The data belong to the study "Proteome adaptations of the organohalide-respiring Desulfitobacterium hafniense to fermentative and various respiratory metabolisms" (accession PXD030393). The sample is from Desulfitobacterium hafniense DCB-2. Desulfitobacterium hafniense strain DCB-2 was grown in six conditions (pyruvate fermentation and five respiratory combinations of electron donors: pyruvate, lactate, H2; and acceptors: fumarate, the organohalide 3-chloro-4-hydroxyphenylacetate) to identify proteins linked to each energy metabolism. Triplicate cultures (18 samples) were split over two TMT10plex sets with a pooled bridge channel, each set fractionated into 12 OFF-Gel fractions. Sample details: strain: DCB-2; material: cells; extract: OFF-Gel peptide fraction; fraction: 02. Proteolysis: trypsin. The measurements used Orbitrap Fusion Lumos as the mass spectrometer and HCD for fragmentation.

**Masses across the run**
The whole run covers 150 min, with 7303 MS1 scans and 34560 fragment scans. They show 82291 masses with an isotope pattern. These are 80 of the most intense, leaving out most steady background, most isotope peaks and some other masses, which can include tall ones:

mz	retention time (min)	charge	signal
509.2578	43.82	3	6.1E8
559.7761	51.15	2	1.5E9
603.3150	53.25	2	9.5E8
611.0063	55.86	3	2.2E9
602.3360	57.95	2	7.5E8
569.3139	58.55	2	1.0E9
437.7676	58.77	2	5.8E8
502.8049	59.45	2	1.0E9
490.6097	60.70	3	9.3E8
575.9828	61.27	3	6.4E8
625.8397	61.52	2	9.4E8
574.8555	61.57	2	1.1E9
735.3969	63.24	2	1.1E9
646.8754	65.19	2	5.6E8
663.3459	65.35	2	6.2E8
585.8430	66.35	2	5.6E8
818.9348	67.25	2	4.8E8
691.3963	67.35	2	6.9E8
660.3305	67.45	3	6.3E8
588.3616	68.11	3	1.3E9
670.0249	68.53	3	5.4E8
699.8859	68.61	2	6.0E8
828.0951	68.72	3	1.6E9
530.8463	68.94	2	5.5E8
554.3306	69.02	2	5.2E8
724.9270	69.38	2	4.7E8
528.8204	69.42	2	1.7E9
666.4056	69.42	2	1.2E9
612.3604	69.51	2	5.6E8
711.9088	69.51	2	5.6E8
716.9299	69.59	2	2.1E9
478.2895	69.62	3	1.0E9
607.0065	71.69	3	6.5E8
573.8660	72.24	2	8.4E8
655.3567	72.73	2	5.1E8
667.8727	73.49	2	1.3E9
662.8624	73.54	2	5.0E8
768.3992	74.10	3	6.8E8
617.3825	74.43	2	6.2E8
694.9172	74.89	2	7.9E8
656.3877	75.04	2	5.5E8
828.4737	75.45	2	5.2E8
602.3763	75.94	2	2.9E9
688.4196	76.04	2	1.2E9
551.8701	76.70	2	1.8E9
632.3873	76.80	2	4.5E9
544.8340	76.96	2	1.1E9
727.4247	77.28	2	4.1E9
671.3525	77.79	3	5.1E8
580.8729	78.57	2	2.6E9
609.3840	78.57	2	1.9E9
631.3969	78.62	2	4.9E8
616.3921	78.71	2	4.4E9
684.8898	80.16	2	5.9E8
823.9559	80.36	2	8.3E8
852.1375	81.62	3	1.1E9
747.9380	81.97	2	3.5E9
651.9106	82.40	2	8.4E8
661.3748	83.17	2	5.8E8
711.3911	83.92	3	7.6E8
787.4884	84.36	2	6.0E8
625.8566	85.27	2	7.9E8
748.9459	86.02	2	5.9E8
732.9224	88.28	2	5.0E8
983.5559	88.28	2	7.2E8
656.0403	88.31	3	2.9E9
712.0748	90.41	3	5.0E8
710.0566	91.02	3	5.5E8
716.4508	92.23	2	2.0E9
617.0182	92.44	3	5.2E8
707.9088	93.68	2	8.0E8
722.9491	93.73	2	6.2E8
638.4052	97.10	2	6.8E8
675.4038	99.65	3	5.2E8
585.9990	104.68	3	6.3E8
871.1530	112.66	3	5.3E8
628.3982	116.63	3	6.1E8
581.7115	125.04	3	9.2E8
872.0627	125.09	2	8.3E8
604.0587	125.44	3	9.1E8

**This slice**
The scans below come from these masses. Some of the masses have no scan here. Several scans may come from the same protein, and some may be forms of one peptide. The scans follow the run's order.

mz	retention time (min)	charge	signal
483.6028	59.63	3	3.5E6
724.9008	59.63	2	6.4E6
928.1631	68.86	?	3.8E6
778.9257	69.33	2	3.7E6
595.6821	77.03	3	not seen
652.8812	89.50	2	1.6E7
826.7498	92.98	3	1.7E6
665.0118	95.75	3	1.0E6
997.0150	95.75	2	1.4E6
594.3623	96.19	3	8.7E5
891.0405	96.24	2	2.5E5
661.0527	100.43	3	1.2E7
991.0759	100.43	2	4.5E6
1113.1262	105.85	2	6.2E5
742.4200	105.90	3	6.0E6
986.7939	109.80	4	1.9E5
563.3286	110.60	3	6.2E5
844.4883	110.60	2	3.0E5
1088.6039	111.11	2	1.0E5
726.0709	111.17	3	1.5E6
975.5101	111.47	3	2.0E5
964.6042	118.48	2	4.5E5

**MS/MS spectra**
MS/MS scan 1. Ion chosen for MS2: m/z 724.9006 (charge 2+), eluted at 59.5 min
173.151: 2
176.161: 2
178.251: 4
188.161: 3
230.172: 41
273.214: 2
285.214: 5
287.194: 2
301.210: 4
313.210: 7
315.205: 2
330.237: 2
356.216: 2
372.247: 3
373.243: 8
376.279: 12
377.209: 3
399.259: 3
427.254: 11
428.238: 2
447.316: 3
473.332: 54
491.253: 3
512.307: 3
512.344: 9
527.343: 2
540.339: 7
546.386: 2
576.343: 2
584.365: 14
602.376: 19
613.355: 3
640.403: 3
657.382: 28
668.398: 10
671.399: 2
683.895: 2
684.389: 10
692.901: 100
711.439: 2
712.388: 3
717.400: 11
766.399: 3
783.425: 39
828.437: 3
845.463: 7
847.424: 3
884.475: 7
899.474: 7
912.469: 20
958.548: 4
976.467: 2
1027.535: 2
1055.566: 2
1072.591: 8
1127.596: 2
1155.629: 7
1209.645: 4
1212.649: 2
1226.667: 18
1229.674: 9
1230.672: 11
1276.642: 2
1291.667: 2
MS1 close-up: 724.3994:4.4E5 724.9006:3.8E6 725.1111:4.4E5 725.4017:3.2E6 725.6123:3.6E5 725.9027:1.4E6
Matched peaks: 692.901 precursor-64(2+), 473.332 y(2), 230.172 tag ion, 783.425 b(5)-64, 912.469 b(6)-64, 602.376 y(3), 584.365 y(3)-18, 376.279 y(1), 427.254 b(2)-64, 717.400 y(4), 668.398 b(4)-64, 1072.591 y(7), 845.463 y(5), 540.339 b(3)-64, 958.548 y(6), 491.253 b(2), 828.437 y(5)-17, 847.424 b(5), 377.209 b(1), 976.467 b(6), 576.343 a(3), 1055.566 y(7)-17
Interpretation: [+229.1629]-M[+15.9949]NLQDEPK[+229.1629] (prob. 0.99)

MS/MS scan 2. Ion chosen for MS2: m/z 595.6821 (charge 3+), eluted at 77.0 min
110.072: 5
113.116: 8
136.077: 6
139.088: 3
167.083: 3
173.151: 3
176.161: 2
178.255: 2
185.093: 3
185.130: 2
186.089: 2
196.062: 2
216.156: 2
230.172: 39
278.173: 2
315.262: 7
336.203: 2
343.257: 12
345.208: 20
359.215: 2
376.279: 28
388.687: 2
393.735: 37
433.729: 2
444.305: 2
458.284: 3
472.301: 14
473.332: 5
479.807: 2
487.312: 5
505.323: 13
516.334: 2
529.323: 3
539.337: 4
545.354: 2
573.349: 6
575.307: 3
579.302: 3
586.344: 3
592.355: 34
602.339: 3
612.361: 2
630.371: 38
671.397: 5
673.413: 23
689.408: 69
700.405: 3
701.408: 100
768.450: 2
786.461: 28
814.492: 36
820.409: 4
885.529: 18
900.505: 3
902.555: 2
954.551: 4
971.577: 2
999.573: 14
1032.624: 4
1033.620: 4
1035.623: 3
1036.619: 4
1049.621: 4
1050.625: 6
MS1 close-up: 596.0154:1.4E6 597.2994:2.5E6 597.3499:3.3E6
Matched peaks: 701.408 b(5), 689.408 y(4), 230.172 tag ion, 630.371 b(4), 393.735 y(5)(2+), 814.492 b(6), 592.355 y(3), 786.461 y(5), 376.279 y(1), 673.413 a(5), 345.208 y(4)(2+), 885.529 b(7), 999.573 b(8), 472.301 b(2), 505.323 y(2), 343.257 b(1), 315.262 a(1), 573.349 b(3), 671.397 y(4)-18, 487.312 y(2)-18, 185.093 internal-PS, 900.505 y(6), 167.083 internal-PS-18, 612.361 b(4)-18, 971.577 a(8), 444.305 a(2), 768.450 y(5)-18, 186.089 internal-AN, 545.354 a(3), 185.130 internal-AI, 336.203 y(4)-18(2+)
Interpretation: [+229.1629]-IETGAIANPPSEK[+229.1629] (prob. 0.99)

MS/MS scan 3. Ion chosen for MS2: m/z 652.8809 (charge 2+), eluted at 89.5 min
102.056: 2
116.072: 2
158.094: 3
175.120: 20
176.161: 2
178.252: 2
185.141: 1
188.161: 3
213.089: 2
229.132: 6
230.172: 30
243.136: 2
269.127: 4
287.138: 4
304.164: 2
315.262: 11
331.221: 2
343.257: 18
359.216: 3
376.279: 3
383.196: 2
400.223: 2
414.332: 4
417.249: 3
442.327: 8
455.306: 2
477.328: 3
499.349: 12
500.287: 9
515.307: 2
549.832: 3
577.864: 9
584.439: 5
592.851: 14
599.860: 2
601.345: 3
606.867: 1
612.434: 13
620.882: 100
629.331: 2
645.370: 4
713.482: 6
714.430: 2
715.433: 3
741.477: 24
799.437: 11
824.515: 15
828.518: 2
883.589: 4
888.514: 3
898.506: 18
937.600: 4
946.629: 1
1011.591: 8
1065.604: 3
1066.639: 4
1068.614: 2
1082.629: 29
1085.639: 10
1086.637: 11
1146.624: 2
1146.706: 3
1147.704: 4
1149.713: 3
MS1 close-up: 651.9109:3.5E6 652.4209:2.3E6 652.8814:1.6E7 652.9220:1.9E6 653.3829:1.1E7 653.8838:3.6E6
Matched peaks: 620.882 precursor-64(2+), 230.172 tag ion, 741.477 b(5), 175.120 y(1), 898.506 y(8)-64, 343.257 b(1), 824.515 b(6)-64, 612.434 b(4), 499.349 b(3), 799.437 y(7)-64, 315.262 a(1), 500.287 y(4)-64, 442.327 b(2), 713.482 a(5), 584.439 a(4), 287.138 y(2)-17, 1066.639 b(8)-64, 414.332 a(2), 937.600 b(7)-64, 888.514 b(6), 417.249 y(3), 158.094 y(1)-17, 304.164 y(2), 102.056 immonium E, 629.331 y(5)-64, 400.223 y(3)-17
Interpretation: [+229.1629]-LVGLEM[+15.9949]IER (prob. 0.99)

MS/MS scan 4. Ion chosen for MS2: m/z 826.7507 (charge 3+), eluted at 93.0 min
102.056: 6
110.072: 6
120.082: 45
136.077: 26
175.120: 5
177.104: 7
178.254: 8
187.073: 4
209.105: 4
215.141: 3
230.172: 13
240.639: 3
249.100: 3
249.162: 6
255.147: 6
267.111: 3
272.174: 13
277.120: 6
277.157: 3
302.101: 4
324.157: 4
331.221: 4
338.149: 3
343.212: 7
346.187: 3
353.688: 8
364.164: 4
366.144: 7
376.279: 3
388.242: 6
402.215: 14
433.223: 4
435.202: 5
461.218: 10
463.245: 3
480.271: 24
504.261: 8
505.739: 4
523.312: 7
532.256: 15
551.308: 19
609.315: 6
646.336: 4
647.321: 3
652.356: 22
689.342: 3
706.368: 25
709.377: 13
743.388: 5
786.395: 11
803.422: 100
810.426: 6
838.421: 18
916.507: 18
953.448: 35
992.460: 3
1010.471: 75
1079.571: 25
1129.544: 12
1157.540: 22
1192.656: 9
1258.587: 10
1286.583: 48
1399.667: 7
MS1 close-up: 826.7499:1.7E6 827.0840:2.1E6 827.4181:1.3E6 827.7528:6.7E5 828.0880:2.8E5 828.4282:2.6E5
Matched peaks: 803.422 y(7), 1010.471 b(8), 1286.583 b(10), 120.082 immonium F, 953.448 b(7), 136.077 immonium Y, 1079.571 y(9), 706.368 y(6), 480.271 y(4), 652.356 b(4), 1157.540 b(9), 551.308 b(3), 916.507 y(8), 838.421 b(6), 532.256 internal-PPEHA, 402.215 y(7)(2+), 272.174 y(2), 709.377 b(5), 230.172 tag ion, 1129.544 a(9), 786.395 y(7)-17, 1258.587 a(10), 461.218 internal-PPEH, 1192.656 y(10), 353.688 y(6)(2+), 523.312 a(3), 1399.667 b(11), 343.212 y(3), 102.056 immonium E, 609.315 y(5), 255.147 y(2)-17, 277.120 internal-FE, 388.242 b(2), 810.426 a(6), 110.072 immonium H, 249.162 internal-IY-28, 175.120 y(1), 435.202 internal-PEHA, 209.105 internal-HA, 302.101 internal-GED, 364.164 internal-PEH, 331.221 b(1), 187.073 internal-GE, 324.157 internal-PPE, 992.460 b(8)-18, 249.100 internal-EH-18, 689.342 y(6)-17, 338.149 internal-EHA, 463.245 y(4)-17, 277.157 internal-IY, 267.111 internal-EH, 240.639 y(4)(2+)
Interpretation: [+229.1629]-TGYTGEDGFEIYLPPEHAPR (prob. 0.99)

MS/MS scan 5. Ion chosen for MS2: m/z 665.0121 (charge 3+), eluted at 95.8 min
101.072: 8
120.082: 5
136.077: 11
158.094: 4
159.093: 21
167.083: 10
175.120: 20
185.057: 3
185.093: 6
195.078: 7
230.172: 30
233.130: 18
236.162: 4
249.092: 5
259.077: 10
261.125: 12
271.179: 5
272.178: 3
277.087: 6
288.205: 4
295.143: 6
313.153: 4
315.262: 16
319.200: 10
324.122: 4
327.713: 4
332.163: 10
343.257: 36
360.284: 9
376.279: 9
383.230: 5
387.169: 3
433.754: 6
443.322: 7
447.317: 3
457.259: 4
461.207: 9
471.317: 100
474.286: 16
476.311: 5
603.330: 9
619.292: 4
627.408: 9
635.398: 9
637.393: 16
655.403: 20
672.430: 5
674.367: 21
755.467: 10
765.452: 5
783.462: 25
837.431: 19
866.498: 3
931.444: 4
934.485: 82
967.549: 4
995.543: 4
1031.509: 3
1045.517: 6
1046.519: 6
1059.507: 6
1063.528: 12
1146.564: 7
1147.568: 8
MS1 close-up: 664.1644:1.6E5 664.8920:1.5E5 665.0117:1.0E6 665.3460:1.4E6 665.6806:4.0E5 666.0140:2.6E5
Matched peaks: 471.317 b(2), 934.485 y(7), 343.257 b(1), 230.172 tag ion, 783.462 b(5), 674.367 y(5), 159.093 immonium W, 175.120 y(1), 655.403 b(4), 837.431 y(6), 233.130 internal-PY-28, 637.393 b(4)-18, 315.262 a(1), 474.286 y(3), 261.125 internal-PY, 1063.528 y(8), 136.077 immonium Y, 755.467 a(5), 167.083 internal-PS-18, 259.077 internal-M[+15.9949]E-18, 332.163 internal-PYA, 461.207 internal-EPYA, 603.330 y(4), 627.408 a(4), 101.072 immonium Q, 1147.568 y(9)-64 M+1, 1146.564 y(9)-64, 443.322 a(2), 1046.519 y(8)-18 M+1, 295.143 internal-QPS-18, 277.087 internal-M[+15.9949]E, 1045.517 y(8)-18, 185.093 internal-PS, 271.179 y(2)-17, 249.092 internal-M[+15.9949]E-28, 765.452 b(5)-18, 995.543 b(7)-64, 288.205 y(2), 457.259 y(3)-17, 313.153 internal-QPS, 158.094 y(1)-17, 866.498 b(6)-64, 387.169 internal-AEW
Interpretation: [+229.1629]-IQPSQM[+15.9949]EPYAEWLR (prob. 0.99)

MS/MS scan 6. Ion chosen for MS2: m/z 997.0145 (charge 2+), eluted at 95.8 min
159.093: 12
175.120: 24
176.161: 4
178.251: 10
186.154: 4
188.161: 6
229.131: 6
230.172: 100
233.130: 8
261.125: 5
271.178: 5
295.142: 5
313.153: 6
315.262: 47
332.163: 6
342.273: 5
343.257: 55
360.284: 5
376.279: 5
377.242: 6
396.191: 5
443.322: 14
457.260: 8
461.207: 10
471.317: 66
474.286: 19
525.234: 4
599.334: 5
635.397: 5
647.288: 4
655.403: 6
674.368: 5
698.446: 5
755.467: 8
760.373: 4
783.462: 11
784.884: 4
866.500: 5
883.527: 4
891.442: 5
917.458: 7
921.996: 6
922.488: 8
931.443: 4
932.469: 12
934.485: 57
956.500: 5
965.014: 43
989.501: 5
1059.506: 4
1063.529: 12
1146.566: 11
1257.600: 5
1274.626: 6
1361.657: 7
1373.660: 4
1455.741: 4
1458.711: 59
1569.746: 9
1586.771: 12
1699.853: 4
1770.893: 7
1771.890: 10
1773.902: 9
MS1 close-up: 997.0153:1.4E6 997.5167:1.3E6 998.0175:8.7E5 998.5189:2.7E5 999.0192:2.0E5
The same neutral mass as scan 5, in a different charge state and at about the same time. Recurring here: scan 5's b(2), b(4), b(5), y(1), y(3), y(5), y(7) and y(8).
Matched peaks: 230.172 tag ion, 471.317 b(2), 1458.711 y(12)-64, 934.485 y(7), 343.257 b(1), 315.262 a(1), 965.014 precursor-64(2+), 175.120 y(1), 474.286 y(3), 443.322 a(2), 1063.529 y(8), 159.093 immonium W, 1586.771 y(13)-64, 783.462 b(5), 1146.566 y(9)-64, 461.207 internal-EPYA, 457.260 y(3)-17, 233.130 internal-PY-28, 755.467 a(5), 1361.657 y(11)-64, 917.458 y(7)-17, 332.163 internal-PYA, 1274.626 y(10)-64, 313.153 internal-QPS, 655.403 b(4), 261.125 internal-PY, 866.500 b(6)-64, 295.142 internal-QPS-18, 271.178 y(2)-17, 674.368 y(5), 647.288 internal-PYAEW, 1455.741 b(11)-64, 1373.660 b(10)-17, 760.373 internal-PYAEWL
Interpretation: [+229.1629]-IQPSQM[+15.9949]EPYAEWLR (prob. 0.99)

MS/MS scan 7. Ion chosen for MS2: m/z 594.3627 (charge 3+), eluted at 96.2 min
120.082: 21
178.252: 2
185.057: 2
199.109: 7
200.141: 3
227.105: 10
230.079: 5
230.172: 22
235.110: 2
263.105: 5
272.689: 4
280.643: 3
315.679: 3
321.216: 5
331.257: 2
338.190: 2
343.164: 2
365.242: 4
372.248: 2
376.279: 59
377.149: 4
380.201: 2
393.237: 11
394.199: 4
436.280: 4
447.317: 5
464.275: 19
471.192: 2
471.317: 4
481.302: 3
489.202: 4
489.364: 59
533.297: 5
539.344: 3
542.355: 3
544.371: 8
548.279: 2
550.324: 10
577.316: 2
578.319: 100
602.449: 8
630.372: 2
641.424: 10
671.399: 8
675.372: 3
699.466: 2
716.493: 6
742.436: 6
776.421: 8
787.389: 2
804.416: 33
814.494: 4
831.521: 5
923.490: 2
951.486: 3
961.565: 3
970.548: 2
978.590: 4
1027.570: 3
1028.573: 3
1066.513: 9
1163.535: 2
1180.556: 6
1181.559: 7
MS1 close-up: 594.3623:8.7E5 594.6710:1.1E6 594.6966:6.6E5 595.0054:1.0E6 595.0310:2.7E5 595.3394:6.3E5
Matched peaks: 376.279 y(1), 230.172 tag ion, 641.424 y(4), 544.371 y(3), 671.399 b(5), 742.436 b(6), 321.216 y(4)(2+), 447.317 y(2), 272.689 y(3)(2+), 471.317 b(3), 542.355 b(4), 1028.573 b(9) M+1, 1027.570 b(9), 372.248 b(2), 970.548 b(8)
Interpretation: [+229.1629]-AAVAEALDGLPPAK[+229.1629] (prob. 0.99)

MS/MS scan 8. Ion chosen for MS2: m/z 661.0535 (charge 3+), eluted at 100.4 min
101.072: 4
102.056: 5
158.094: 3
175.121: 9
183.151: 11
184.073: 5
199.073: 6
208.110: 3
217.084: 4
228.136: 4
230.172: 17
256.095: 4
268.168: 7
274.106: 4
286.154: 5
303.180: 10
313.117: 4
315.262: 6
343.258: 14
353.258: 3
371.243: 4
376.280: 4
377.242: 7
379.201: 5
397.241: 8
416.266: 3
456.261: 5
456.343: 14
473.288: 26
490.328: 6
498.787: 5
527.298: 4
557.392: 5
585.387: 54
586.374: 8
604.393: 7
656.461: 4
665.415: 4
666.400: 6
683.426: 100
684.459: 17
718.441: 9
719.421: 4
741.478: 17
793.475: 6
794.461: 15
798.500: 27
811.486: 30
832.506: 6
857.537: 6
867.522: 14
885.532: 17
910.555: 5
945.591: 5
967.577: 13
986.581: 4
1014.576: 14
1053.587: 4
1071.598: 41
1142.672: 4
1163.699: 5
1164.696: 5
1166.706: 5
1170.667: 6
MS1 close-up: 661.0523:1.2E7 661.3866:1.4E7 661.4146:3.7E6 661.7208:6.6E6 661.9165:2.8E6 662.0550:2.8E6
Matched peaks: 683.426 y(7), 585.387 b(3), 1071.598 b(9), 811.486 y(8), 798.500 b(6), 473.288 y(5), 741.478 b(5), 684.459 b(4), 230.172 tag ion, 885.532 b(7), 794.461 y(8)-17, 456.343 b(2), 1014.576 b(8), 867.522 b(7)-18, 343.258 b(1), 967.577 y(10), 303.180 y(3), 175.121 y(1), 586.374 y(6), 268.168 internal-PIG, 1170.667 b(10), 199.073 internal-SE-18, 666.400 y(7)-17, 315.262 a(1), 857.537 a(7), 102.056 immonium E, 557.392 a(3), 286.154 y(3)-17, 910.555 y(9), 456.261 y(5)-17, 274.106 internal-GSE, 986.581 a(8), 101.072 immonium Q, 256.095 internal-GSE-18, 656.461 a(4), 1142.672 a(10), 217.084 internal-SE, 228.136 internal-VQ, 1053.587 b(9)-18, 416.266 y(4), 158.094 y(1)-17
Interpretation: [+229.1629]-ILEVGGSEGVQPIGLGAR (prob. 0.99)
Another precursor seems to contribute: [+229.1629]-FIIDVEK[+229.1629] [z=2] - 376.280 y(1), 490.328 b(2), 604.393 y(3), 718.441 b(4), 719.421 y(4), 832.506 y(5), 945.591 y(6)

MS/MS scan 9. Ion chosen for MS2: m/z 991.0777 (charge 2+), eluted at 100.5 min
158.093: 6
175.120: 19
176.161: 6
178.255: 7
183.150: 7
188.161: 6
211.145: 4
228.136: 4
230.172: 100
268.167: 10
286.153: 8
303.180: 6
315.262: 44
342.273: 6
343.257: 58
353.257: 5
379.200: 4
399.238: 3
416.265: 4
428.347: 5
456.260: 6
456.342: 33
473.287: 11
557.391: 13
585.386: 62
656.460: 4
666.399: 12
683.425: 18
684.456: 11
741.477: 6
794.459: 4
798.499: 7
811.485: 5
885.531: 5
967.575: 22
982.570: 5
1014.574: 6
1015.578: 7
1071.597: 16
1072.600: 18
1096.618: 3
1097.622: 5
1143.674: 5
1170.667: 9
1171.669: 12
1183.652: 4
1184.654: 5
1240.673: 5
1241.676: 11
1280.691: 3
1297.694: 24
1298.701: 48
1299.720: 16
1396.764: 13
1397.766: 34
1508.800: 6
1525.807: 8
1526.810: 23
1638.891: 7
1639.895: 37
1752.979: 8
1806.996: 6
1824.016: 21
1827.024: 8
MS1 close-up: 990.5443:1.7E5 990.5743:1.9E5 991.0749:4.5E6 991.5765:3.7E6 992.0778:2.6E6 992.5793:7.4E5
Same neutral mass as scan 8, at another charge and at about the same time. Shared peaks include scan 8's b(10), y(1), y(3), y(4), y(5), y(7), y(8) and y(10).
Matched peaks: 230.172 tag ion, 585.386 b(3), 343.257 b(1), 315.262 a(1), 456.342 b(2), 1297.694 y(14), 967.575 y(10), 175.120 y(1), 683.425 y(7), 1072.600 b(9) M+1, 1071.597 b(9), 1396.764 y(15), 557.391 a(3), 1171.669 b(10) M+1, 666.399 y(7)-17, 684.456 b(4), 473.287 y(5), 268.167 internal-PIG, 1170.667 b(10), 1525.807 y(16), 286.153 y(3)-17, 1015.578 b(8) M+1, 798.499 b(6), 183.150 internal-PI-28, 1638.891 y(17), 1014.574 b(8), 741.477 b(5), 303.180 y(3), 158.093 y(1)-17, 456.260 y(5)-17, 885.531 b(7), 428.347 a(2), 1240.673 y(13), 982.570 precursor-17(2+), 811.485 y(8), 1097.622 y(11) M+1, 656.460 a(4), 228.136 internal-VQ, 416.265 y(4), 794.459 y(8)-17, 211.145 internal-PI, 1183.652 y(12), 1096.618 y(11), 399.238 y(4)-17
Interpretation: [+229.1629]-ILEVGGSEGVQPIGLGAR (prob. 0.99)

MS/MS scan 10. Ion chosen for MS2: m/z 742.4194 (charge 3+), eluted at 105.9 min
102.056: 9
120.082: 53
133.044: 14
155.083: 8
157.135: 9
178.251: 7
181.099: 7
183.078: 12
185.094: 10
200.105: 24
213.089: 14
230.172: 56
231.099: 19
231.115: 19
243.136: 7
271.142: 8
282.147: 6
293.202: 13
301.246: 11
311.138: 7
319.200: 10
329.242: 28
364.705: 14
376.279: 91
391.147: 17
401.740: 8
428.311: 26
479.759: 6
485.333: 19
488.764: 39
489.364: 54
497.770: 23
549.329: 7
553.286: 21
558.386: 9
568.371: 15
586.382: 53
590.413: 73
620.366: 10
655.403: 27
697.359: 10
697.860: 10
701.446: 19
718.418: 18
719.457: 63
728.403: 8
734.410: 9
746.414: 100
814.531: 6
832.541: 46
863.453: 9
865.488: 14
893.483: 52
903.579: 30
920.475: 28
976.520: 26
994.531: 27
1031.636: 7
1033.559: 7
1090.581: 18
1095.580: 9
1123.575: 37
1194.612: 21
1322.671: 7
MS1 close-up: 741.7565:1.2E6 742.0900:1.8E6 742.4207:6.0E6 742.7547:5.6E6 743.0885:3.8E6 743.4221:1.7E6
Matched peaks: 746.414 b(5), 376.279 y(1), 590.413 y(3), 719.457 y(4), 230.172 tag ion, 489.364 y(2), 586.382 b(4), 120.082 immonium F, 893.483 b(6), 832.541 y(5), 1123.575 b(8), 903.579 y(6), 329.242 b(1), 994.531 b(7), 976.520 b(7)-18, 428.311 b(2), 200.105 internal-AQ, 1194.612 b(9), 231.099 internal-TE, 485.333 b(3), 701.446 y(4)-18, 718.418 a(5), 568.371 b(4)-18, 133.044 immonium C(cam), 865.488 a(6), 213.089 internal-TE-18, 301.246 a(1), 102.056 immonium E, 1095.580 a(8), 558.386 a(4), 271.142 internal-AQA, 728.403 b(5)-18, 243.136 internal-LE, 1031.636 y(7), 1322.671 b(10), 814.531 y(5)-18
Interpretation: [+229.1629]-VVGTC[+57.0215]FTEAQALETLK[+229.1629] (prob. 0.99)

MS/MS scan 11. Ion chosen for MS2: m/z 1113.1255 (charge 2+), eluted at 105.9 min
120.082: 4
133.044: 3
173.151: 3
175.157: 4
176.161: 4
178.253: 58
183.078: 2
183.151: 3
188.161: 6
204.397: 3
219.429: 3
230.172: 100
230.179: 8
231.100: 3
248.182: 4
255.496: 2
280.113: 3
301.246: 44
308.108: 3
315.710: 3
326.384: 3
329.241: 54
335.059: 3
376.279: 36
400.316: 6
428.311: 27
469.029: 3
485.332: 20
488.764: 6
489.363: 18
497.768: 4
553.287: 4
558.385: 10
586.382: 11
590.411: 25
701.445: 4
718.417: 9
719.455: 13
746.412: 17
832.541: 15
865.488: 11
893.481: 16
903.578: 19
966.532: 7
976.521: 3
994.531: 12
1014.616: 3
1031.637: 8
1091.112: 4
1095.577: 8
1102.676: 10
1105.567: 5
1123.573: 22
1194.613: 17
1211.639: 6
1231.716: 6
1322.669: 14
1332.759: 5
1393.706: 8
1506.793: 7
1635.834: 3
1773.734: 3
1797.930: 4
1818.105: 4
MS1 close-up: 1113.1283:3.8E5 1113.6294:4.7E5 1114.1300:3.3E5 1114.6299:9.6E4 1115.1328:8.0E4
Same neutral mass as scan 10, in a different charge state and at about the same time. The peaks in common include scan 10's b(10), y(1), y(2), y(3), y(4), y(5), y(6) and y(7).
Matched peaks: 230.172 tag ion, 329.241 b(1), 301.246 a(1), 376.279 y(1), 428.311 b(2), 590.411 y(3), 1123.573 b(8), 485.332 b(3), 903.578 y(6), 489.363 y(2), 1194.613 b(9), 746.412 b(5), 893.481 b(6), 832.541 y(5), 1322.669 b(10), 719.455 y(4), 994.531 b(7), 865.488 a(6), 586.382 b(4), 1102.676 y(8), 558.385 a(4), 718.417 a(5), 1095.577 a(8), 1393.706 b(11), 1031.637 y(7), 1506.793 b(12), 966.532 a(7), 1231.716 y(9), 400.316 a(2), 1332.759 y(10), 1105.567 b(8)-18, 701.445 y(4)-18, 1797.930 y(14), 120.082 immonium F, 976.521 b(7)-18, 231.100 internal-TE, 1635.834 b(13), 308.108 internal-C[+57.0215]F, 133.044 immonium C(cam), 1014.616 y(7)-17, 280.113 internal-C[+57.0215]F-28
Interpretation: [+229.1629]-VVGTC[+57.0215]FTEAQALETLK[+229.1629] (prob. 0.99)

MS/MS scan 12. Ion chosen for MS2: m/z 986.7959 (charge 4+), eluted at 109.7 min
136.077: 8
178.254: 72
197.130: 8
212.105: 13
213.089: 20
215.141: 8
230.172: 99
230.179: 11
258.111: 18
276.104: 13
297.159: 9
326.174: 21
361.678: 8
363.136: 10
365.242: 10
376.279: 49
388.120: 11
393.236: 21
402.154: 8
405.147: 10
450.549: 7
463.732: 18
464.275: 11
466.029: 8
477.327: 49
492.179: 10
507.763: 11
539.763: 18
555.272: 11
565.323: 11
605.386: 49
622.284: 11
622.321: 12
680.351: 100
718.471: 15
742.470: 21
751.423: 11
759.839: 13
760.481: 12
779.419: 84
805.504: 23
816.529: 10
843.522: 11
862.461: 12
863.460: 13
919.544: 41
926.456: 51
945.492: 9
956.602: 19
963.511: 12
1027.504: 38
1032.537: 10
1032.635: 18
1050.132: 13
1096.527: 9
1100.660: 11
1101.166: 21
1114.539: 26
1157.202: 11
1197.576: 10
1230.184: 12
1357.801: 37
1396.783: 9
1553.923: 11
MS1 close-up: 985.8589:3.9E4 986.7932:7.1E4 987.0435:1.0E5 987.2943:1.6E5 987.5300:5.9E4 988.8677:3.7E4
Matched peaks: 680.351 b(4), 230.172 tag ion, 779.419 b(5), 926.456 b(6), 605.386 y(3), 376.279 y(1), 477.327 y(2), 919.544 y(6), 1027.504 b(7), 1357.801 y(10), 1114.539 b(8), 805.504 y(5), 1101.166 y(16)(2+) M+1, 326.174 internal-PDI, 393.236 b(1), 213.089 internal-PD, 1032.635 y(7), 258.111 internal-QE, 718.471 y(4), 276.104 internal-M[+15.9949]Q, 1050.132 y(15)(2+), 963.511 b(7)-64, 862.461 b(6)-64, 1553.923 y(12), 1157.202 y(17)(2+), 565.323 b(3), 464.275 b(2), 1100.660 y(16)(2+), 751.423 a(5), 365.242 a(1), 363.136 internal-SM[+15.9949]Q, 405.147 internal-M[+15.9949]QE, 492.179 internal-SM[+15.9949]QE, 1197.576 b(9)-64, 1096.527 b(8)-18, 197.130 internal-PV, 215.141 internal-IT, 136.077 immonium Y
Interpretation: [+229.1629]-YATDVM[+15.9949]TSM[+15.9949]QEIITTSK[+229.1629]PVPDILNSLQTK[+229.1629] (prob. 0.99)

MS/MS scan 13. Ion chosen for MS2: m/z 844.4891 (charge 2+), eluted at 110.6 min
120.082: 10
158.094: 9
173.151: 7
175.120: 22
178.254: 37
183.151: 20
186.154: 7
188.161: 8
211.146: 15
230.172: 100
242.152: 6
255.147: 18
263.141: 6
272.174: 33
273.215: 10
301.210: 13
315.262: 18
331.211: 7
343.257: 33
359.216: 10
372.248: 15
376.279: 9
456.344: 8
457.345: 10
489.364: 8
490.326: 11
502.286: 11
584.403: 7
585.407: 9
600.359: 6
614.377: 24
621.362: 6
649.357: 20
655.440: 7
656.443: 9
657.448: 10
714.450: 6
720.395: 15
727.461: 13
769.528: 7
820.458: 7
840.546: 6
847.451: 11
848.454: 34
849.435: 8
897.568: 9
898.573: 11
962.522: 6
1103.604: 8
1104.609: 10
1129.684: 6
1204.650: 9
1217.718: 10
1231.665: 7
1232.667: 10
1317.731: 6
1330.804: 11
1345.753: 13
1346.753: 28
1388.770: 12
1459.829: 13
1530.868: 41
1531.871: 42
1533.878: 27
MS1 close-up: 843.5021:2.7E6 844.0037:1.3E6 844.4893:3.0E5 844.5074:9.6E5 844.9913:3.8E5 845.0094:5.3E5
Matched peaks: 230.172 tag ion, 272.174 y(2), 614.377 b(4), 175.120 y(1), 255.147 y(2)-17, 372.248 b(2), 727.461 b(5), 301.210 b(1), 273.215 a(1), 158.094 y(1)-17, 897.568 b(7), 840.546 b(6)
Interpretation: [+229.1629]-AALELIGLYGGEPR (prob. 0.95)

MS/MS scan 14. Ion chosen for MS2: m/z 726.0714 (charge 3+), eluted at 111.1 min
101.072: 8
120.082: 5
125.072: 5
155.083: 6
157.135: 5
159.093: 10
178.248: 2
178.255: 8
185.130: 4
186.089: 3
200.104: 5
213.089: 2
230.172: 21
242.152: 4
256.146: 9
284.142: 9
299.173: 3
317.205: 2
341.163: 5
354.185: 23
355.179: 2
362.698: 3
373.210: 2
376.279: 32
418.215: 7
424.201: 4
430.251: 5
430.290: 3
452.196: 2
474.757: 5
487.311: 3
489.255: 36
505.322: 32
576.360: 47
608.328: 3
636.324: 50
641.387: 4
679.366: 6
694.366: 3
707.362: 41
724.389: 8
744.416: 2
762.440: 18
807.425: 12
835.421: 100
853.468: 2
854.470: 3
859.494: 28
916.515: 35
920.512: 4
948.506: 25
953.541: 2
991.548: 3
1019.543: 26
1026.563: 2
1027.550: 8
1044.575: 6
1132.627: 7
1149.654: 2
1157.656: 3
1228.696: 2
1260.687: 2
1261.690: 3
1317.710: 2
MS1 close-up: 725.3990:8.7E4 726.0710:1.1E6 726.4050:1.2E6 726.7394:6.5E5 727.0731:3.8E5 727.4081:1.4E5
Matched peaks: 835.421 b(6), 636.324 b(4), 576.360 y(3), 707.362 b(5), 489.255 b(3), 916.515 y(6), 376.279 y(1), 505.322 y(2), 859.494 y(5), 1019.543 b(8), 948.506 b(7), 230.172 tag ion, 762.440 y(4), 807.425 a(6), 159.093 immonium W, 256.146 internal-PW-28, 284.142 internal-PW, 101.072 immonium Q, 1027.550 y(7)-17, 1132.627 b(9), 679.366 a(5), 1044.575 y(7), 155.083 internal-GP, 120.082 immonium F, 430.251 y(5)(2+), 341.163 internal-GPW, 200.104 internal-AQ, 157.135 internal-LA-28, 920.512 a(7), 242.152 internal-QL, 185.130 internal-LA, 1157.656 y(8), 186.089 internal-QG, 608.328 a(4), 299.173 internal-LQG, 991.548 a(8), 487.311 y(2)-18, 1261.690 b(10) M+1, 1317.710 b(11), 373.210 y(4)-17(2+), 1260.687 b(10), 1228.696 y(9), 1026.563 y(7)-18, 355.179 internal-PWA, 317.205 b(1)
Interpretation: [+229.1629]-SGDFAQLALQGPWAEK[+229.1629] (prob. 0.99)

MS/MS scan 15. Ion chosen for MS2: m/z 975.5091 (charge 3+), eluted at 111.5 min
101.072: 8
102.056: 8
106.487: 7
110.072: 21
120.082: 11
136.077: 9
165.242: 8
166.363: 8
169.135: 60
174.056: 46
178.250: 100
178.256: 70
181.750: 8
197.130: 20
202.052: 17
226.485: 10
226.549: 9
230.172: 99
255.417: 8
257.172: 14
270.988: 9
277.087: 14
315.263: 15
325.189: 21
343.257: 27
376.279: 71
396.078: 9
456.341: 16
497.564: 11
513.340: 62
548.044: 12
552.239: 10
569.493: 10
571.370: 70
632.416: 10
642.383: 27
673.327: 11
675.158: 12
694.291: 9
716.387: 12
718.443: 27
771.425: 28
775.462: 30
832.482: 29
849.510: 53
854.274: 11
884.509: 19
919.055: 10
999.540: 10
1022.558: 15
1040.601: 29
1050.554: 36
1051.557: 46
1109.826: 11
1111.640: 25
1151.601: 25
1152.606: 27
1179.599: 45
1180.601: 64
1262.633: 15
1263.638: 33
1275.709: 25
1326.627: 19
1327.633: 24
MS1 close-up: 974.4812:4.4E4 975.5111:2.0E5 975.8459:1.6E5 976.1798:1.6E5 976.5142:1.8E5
Matched peaks: 230.172 tag ion, 376.279 y(1), 571.370 b(3), 1180.601 b(8) M+1, 513.340 y(2), 1051.557 b(7) M+1, 1179.599 b(8), 1050.554 b(7), 775.462 b(5), 832.482 b(6), 1040.601 y(7), 771.425 y(4), 642.383 y(3), 343.257 b(1), 1152.606 a(8) M+1, 718.443 b(4), 1111.640 y(8), 1151.601 a(8), 1327.633 b(9) M+1, 325.189 internal-PVQ, 110.072 immonium H, 1326.627 b(9), 884.509 y(5), 456.341 b(2), 1022.558 a(7), 1262.633 b(9)-64, 315.263 a(1), 257.172 y(2)(2+), 120.082 immonium F, 136.077 immonium Y, 101.072 immonium Q, 102.056 immonium E
Interpretation: [+229.1629]-LIDFGGW[+31.9898]EM[+15.9949]PVQYAGVIEEHK[+229.1629] (prob. 0.90)

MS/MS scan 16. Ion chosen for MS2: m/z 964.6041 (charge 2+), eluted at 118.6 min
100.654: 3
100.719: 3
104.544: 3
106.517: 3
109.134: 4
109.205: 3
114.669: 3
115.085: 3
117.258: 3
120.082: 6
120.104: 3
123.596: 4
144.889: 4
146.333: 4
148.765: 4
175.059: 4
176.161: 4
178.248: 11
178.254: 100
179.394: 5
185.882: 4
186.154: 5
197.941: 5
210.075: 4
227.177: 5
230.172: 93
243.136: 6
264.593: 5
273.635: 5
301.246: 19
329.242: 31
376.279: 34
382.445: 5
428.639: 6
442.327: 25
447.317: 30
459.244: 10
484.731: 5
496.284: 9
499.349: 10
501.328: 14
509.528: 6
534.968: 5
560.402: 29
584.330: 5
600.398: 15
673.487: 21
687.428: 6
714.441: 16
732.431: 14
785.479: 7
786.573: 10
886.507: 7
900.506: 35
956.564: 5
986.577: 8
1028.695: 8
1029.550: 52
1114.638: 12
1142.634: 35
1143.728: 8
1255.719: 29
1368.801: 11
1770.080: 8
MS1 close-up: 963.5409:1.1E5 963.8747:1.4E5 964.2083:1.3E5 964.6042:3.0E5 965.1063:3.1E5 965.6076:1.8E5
Matched peaks: 230.172 tag ion, 1029.550 b(8), 900.506 b(7), 1142.634 b(9), 376.279 y(1), 329.242 b(1), 447.317 y(2), 560.402 y(3), 1255.719 b(10), 442.327 b(2), 673.487 y(4), 301.246 a(1), 714.441 b(5), 600.398 b(4), 1114.638 a(9), 1368.801 b(11), 786.573 y(5), 499.349 b(3), 1028.695 y(7), 1143.728 y(8), 785.479 b(6), 243.136 internal-EL, 227.177 internal-LI
Interpretation: [+229.1629]-VLGTNADELILLAK[+229.1629] (prob. 0.99)

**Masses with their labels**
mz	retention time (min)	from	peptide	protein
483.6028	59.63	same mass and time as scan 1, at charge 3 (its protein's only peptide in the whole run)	[+229.1629]-M[+15.9949]NLQDEPK[+229.1629]	Sporulation integral membrane protein YtvI (B8FR32) (rests on one peptide)
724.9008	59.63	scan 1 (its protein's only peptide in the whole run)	[+229.1629]-M[+15.9949]NLQDEPK[+229.1629]	Sporulation integral membrane protein YtvI (B8FR32) (rests on one peptide)
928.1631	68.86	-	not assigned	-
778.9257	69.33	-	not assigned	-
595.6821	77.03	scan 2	[+229.1629]-IETGAIANPPSEK[+229.1629]	Transcriptional regulator, XRE family (B8FVS9)
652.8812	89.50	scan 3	[+229.1629]-LVGLEM[+15.9949]IER	gcvT
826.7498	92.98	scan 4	[+229.1629]-TGYTGEDGFEIYLPPEHAPR	gcvT
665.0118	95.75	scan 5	[+229.1629]-IQPSQM[+15.9949]EPYAEWLR	Extracellular solute-binding protein family 1 (B8FVE4)
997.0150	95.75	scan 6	[+229.1629]-IQPSQM[+15.9949]EPYAEWLR	Extracellular solute-binding protein family 1 (B8FVE4)
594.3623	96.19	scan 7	[+229.1629]-AAVAEALDGLPPAK[+229.1629]	FeS cluster assembly scaffold protein NifU (B8FQR0)
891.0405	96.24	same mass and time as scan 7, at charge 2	[+229.1629]-AAVAEALDGLPPAK[+229.1629]	FeS cluster assembly scaffold protein NifU (B8FQR0)
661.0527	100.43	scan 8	[+229.1629]-ILEVGGSEGVQPIGLGAR	gcvT
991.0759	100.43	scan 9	[+229.1629]-ILEVGGSEGVQPIGLGAR	gcvT
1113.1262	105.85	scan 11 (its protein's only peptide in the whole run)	[+229.1629]-VVGTC[+57.0215]FTEAQALETLK[+229.1629]	Transcriptional regulatory protein (B8G181) (rests on one peptide)
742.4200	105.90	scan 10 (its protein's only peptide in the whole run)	[+229.1629]-VVGTC[+57.0215]FTEAQALETLK[+229.1629]	Transcriptional regulatory protein (B8G181) (rests on one peptide)
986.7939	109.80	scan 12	[+229.1629]-YATDVM[+15.9949]TSM[+15.9949]QEIITTSK[+229.1629]PVPDILNSLQTK[+229.1629]	Extracellular solute-binding protein family 1 (B8FVE4)
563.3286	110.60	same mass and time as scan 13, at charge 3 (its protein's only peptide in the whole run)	[+229.1629]-AALELIGLYGGEPR	Dihydrodipicolinate synthetase (B8FRA3) (rests on one peptide)
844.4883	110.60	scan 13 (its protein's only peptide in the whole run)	[+229.1629]-AALELIGLYGGEPR	Dihydrodipicolinate synthetase (B8FRA3) (rests on one peptide)
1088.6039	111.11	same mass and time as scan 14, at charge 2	[+229.1629]-SGDFAQLALQGPWAEK[+229.1629]	gcvT
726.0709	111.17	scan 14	[+229.1629]-SGDFAQLALQGPWAEK[+229.1629]	gcvT
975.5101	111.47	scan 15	[+229.1629]-LIDFGGW[+31.9898]EM[+15.9949]PVQYAGVIEEHK[+229.1629]	gcvT
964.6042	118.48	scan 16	[+229.1629]-VLGTNADELILLAK[+229.1629]	Transcriptional regulator, XRE family (B8FVS9)

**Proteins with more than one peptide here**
- Scans 2 and 16: 2 peptides of Transcriptional regulator, XRE family (Dhaf_0650, B8FVS9). These scans cover residues 36-48 and 56-69 of its 110 residues.
- Scans 3, 4, 8, 9, 14 and 15: 5 peptides of Aminomethyltransferase (gcvT, B8FT33). These scans cover residues 20-40, 141-156, 189-208, 213-230 and 286-294 of its 365 residues.
- Scans 5, 6 and 12: 2 peptides of Extracellular solute-binding protein family 1 (Dhaf_2627, B8FVE4). These scans cover residues 231-244 and 401-429 of its 434 residues.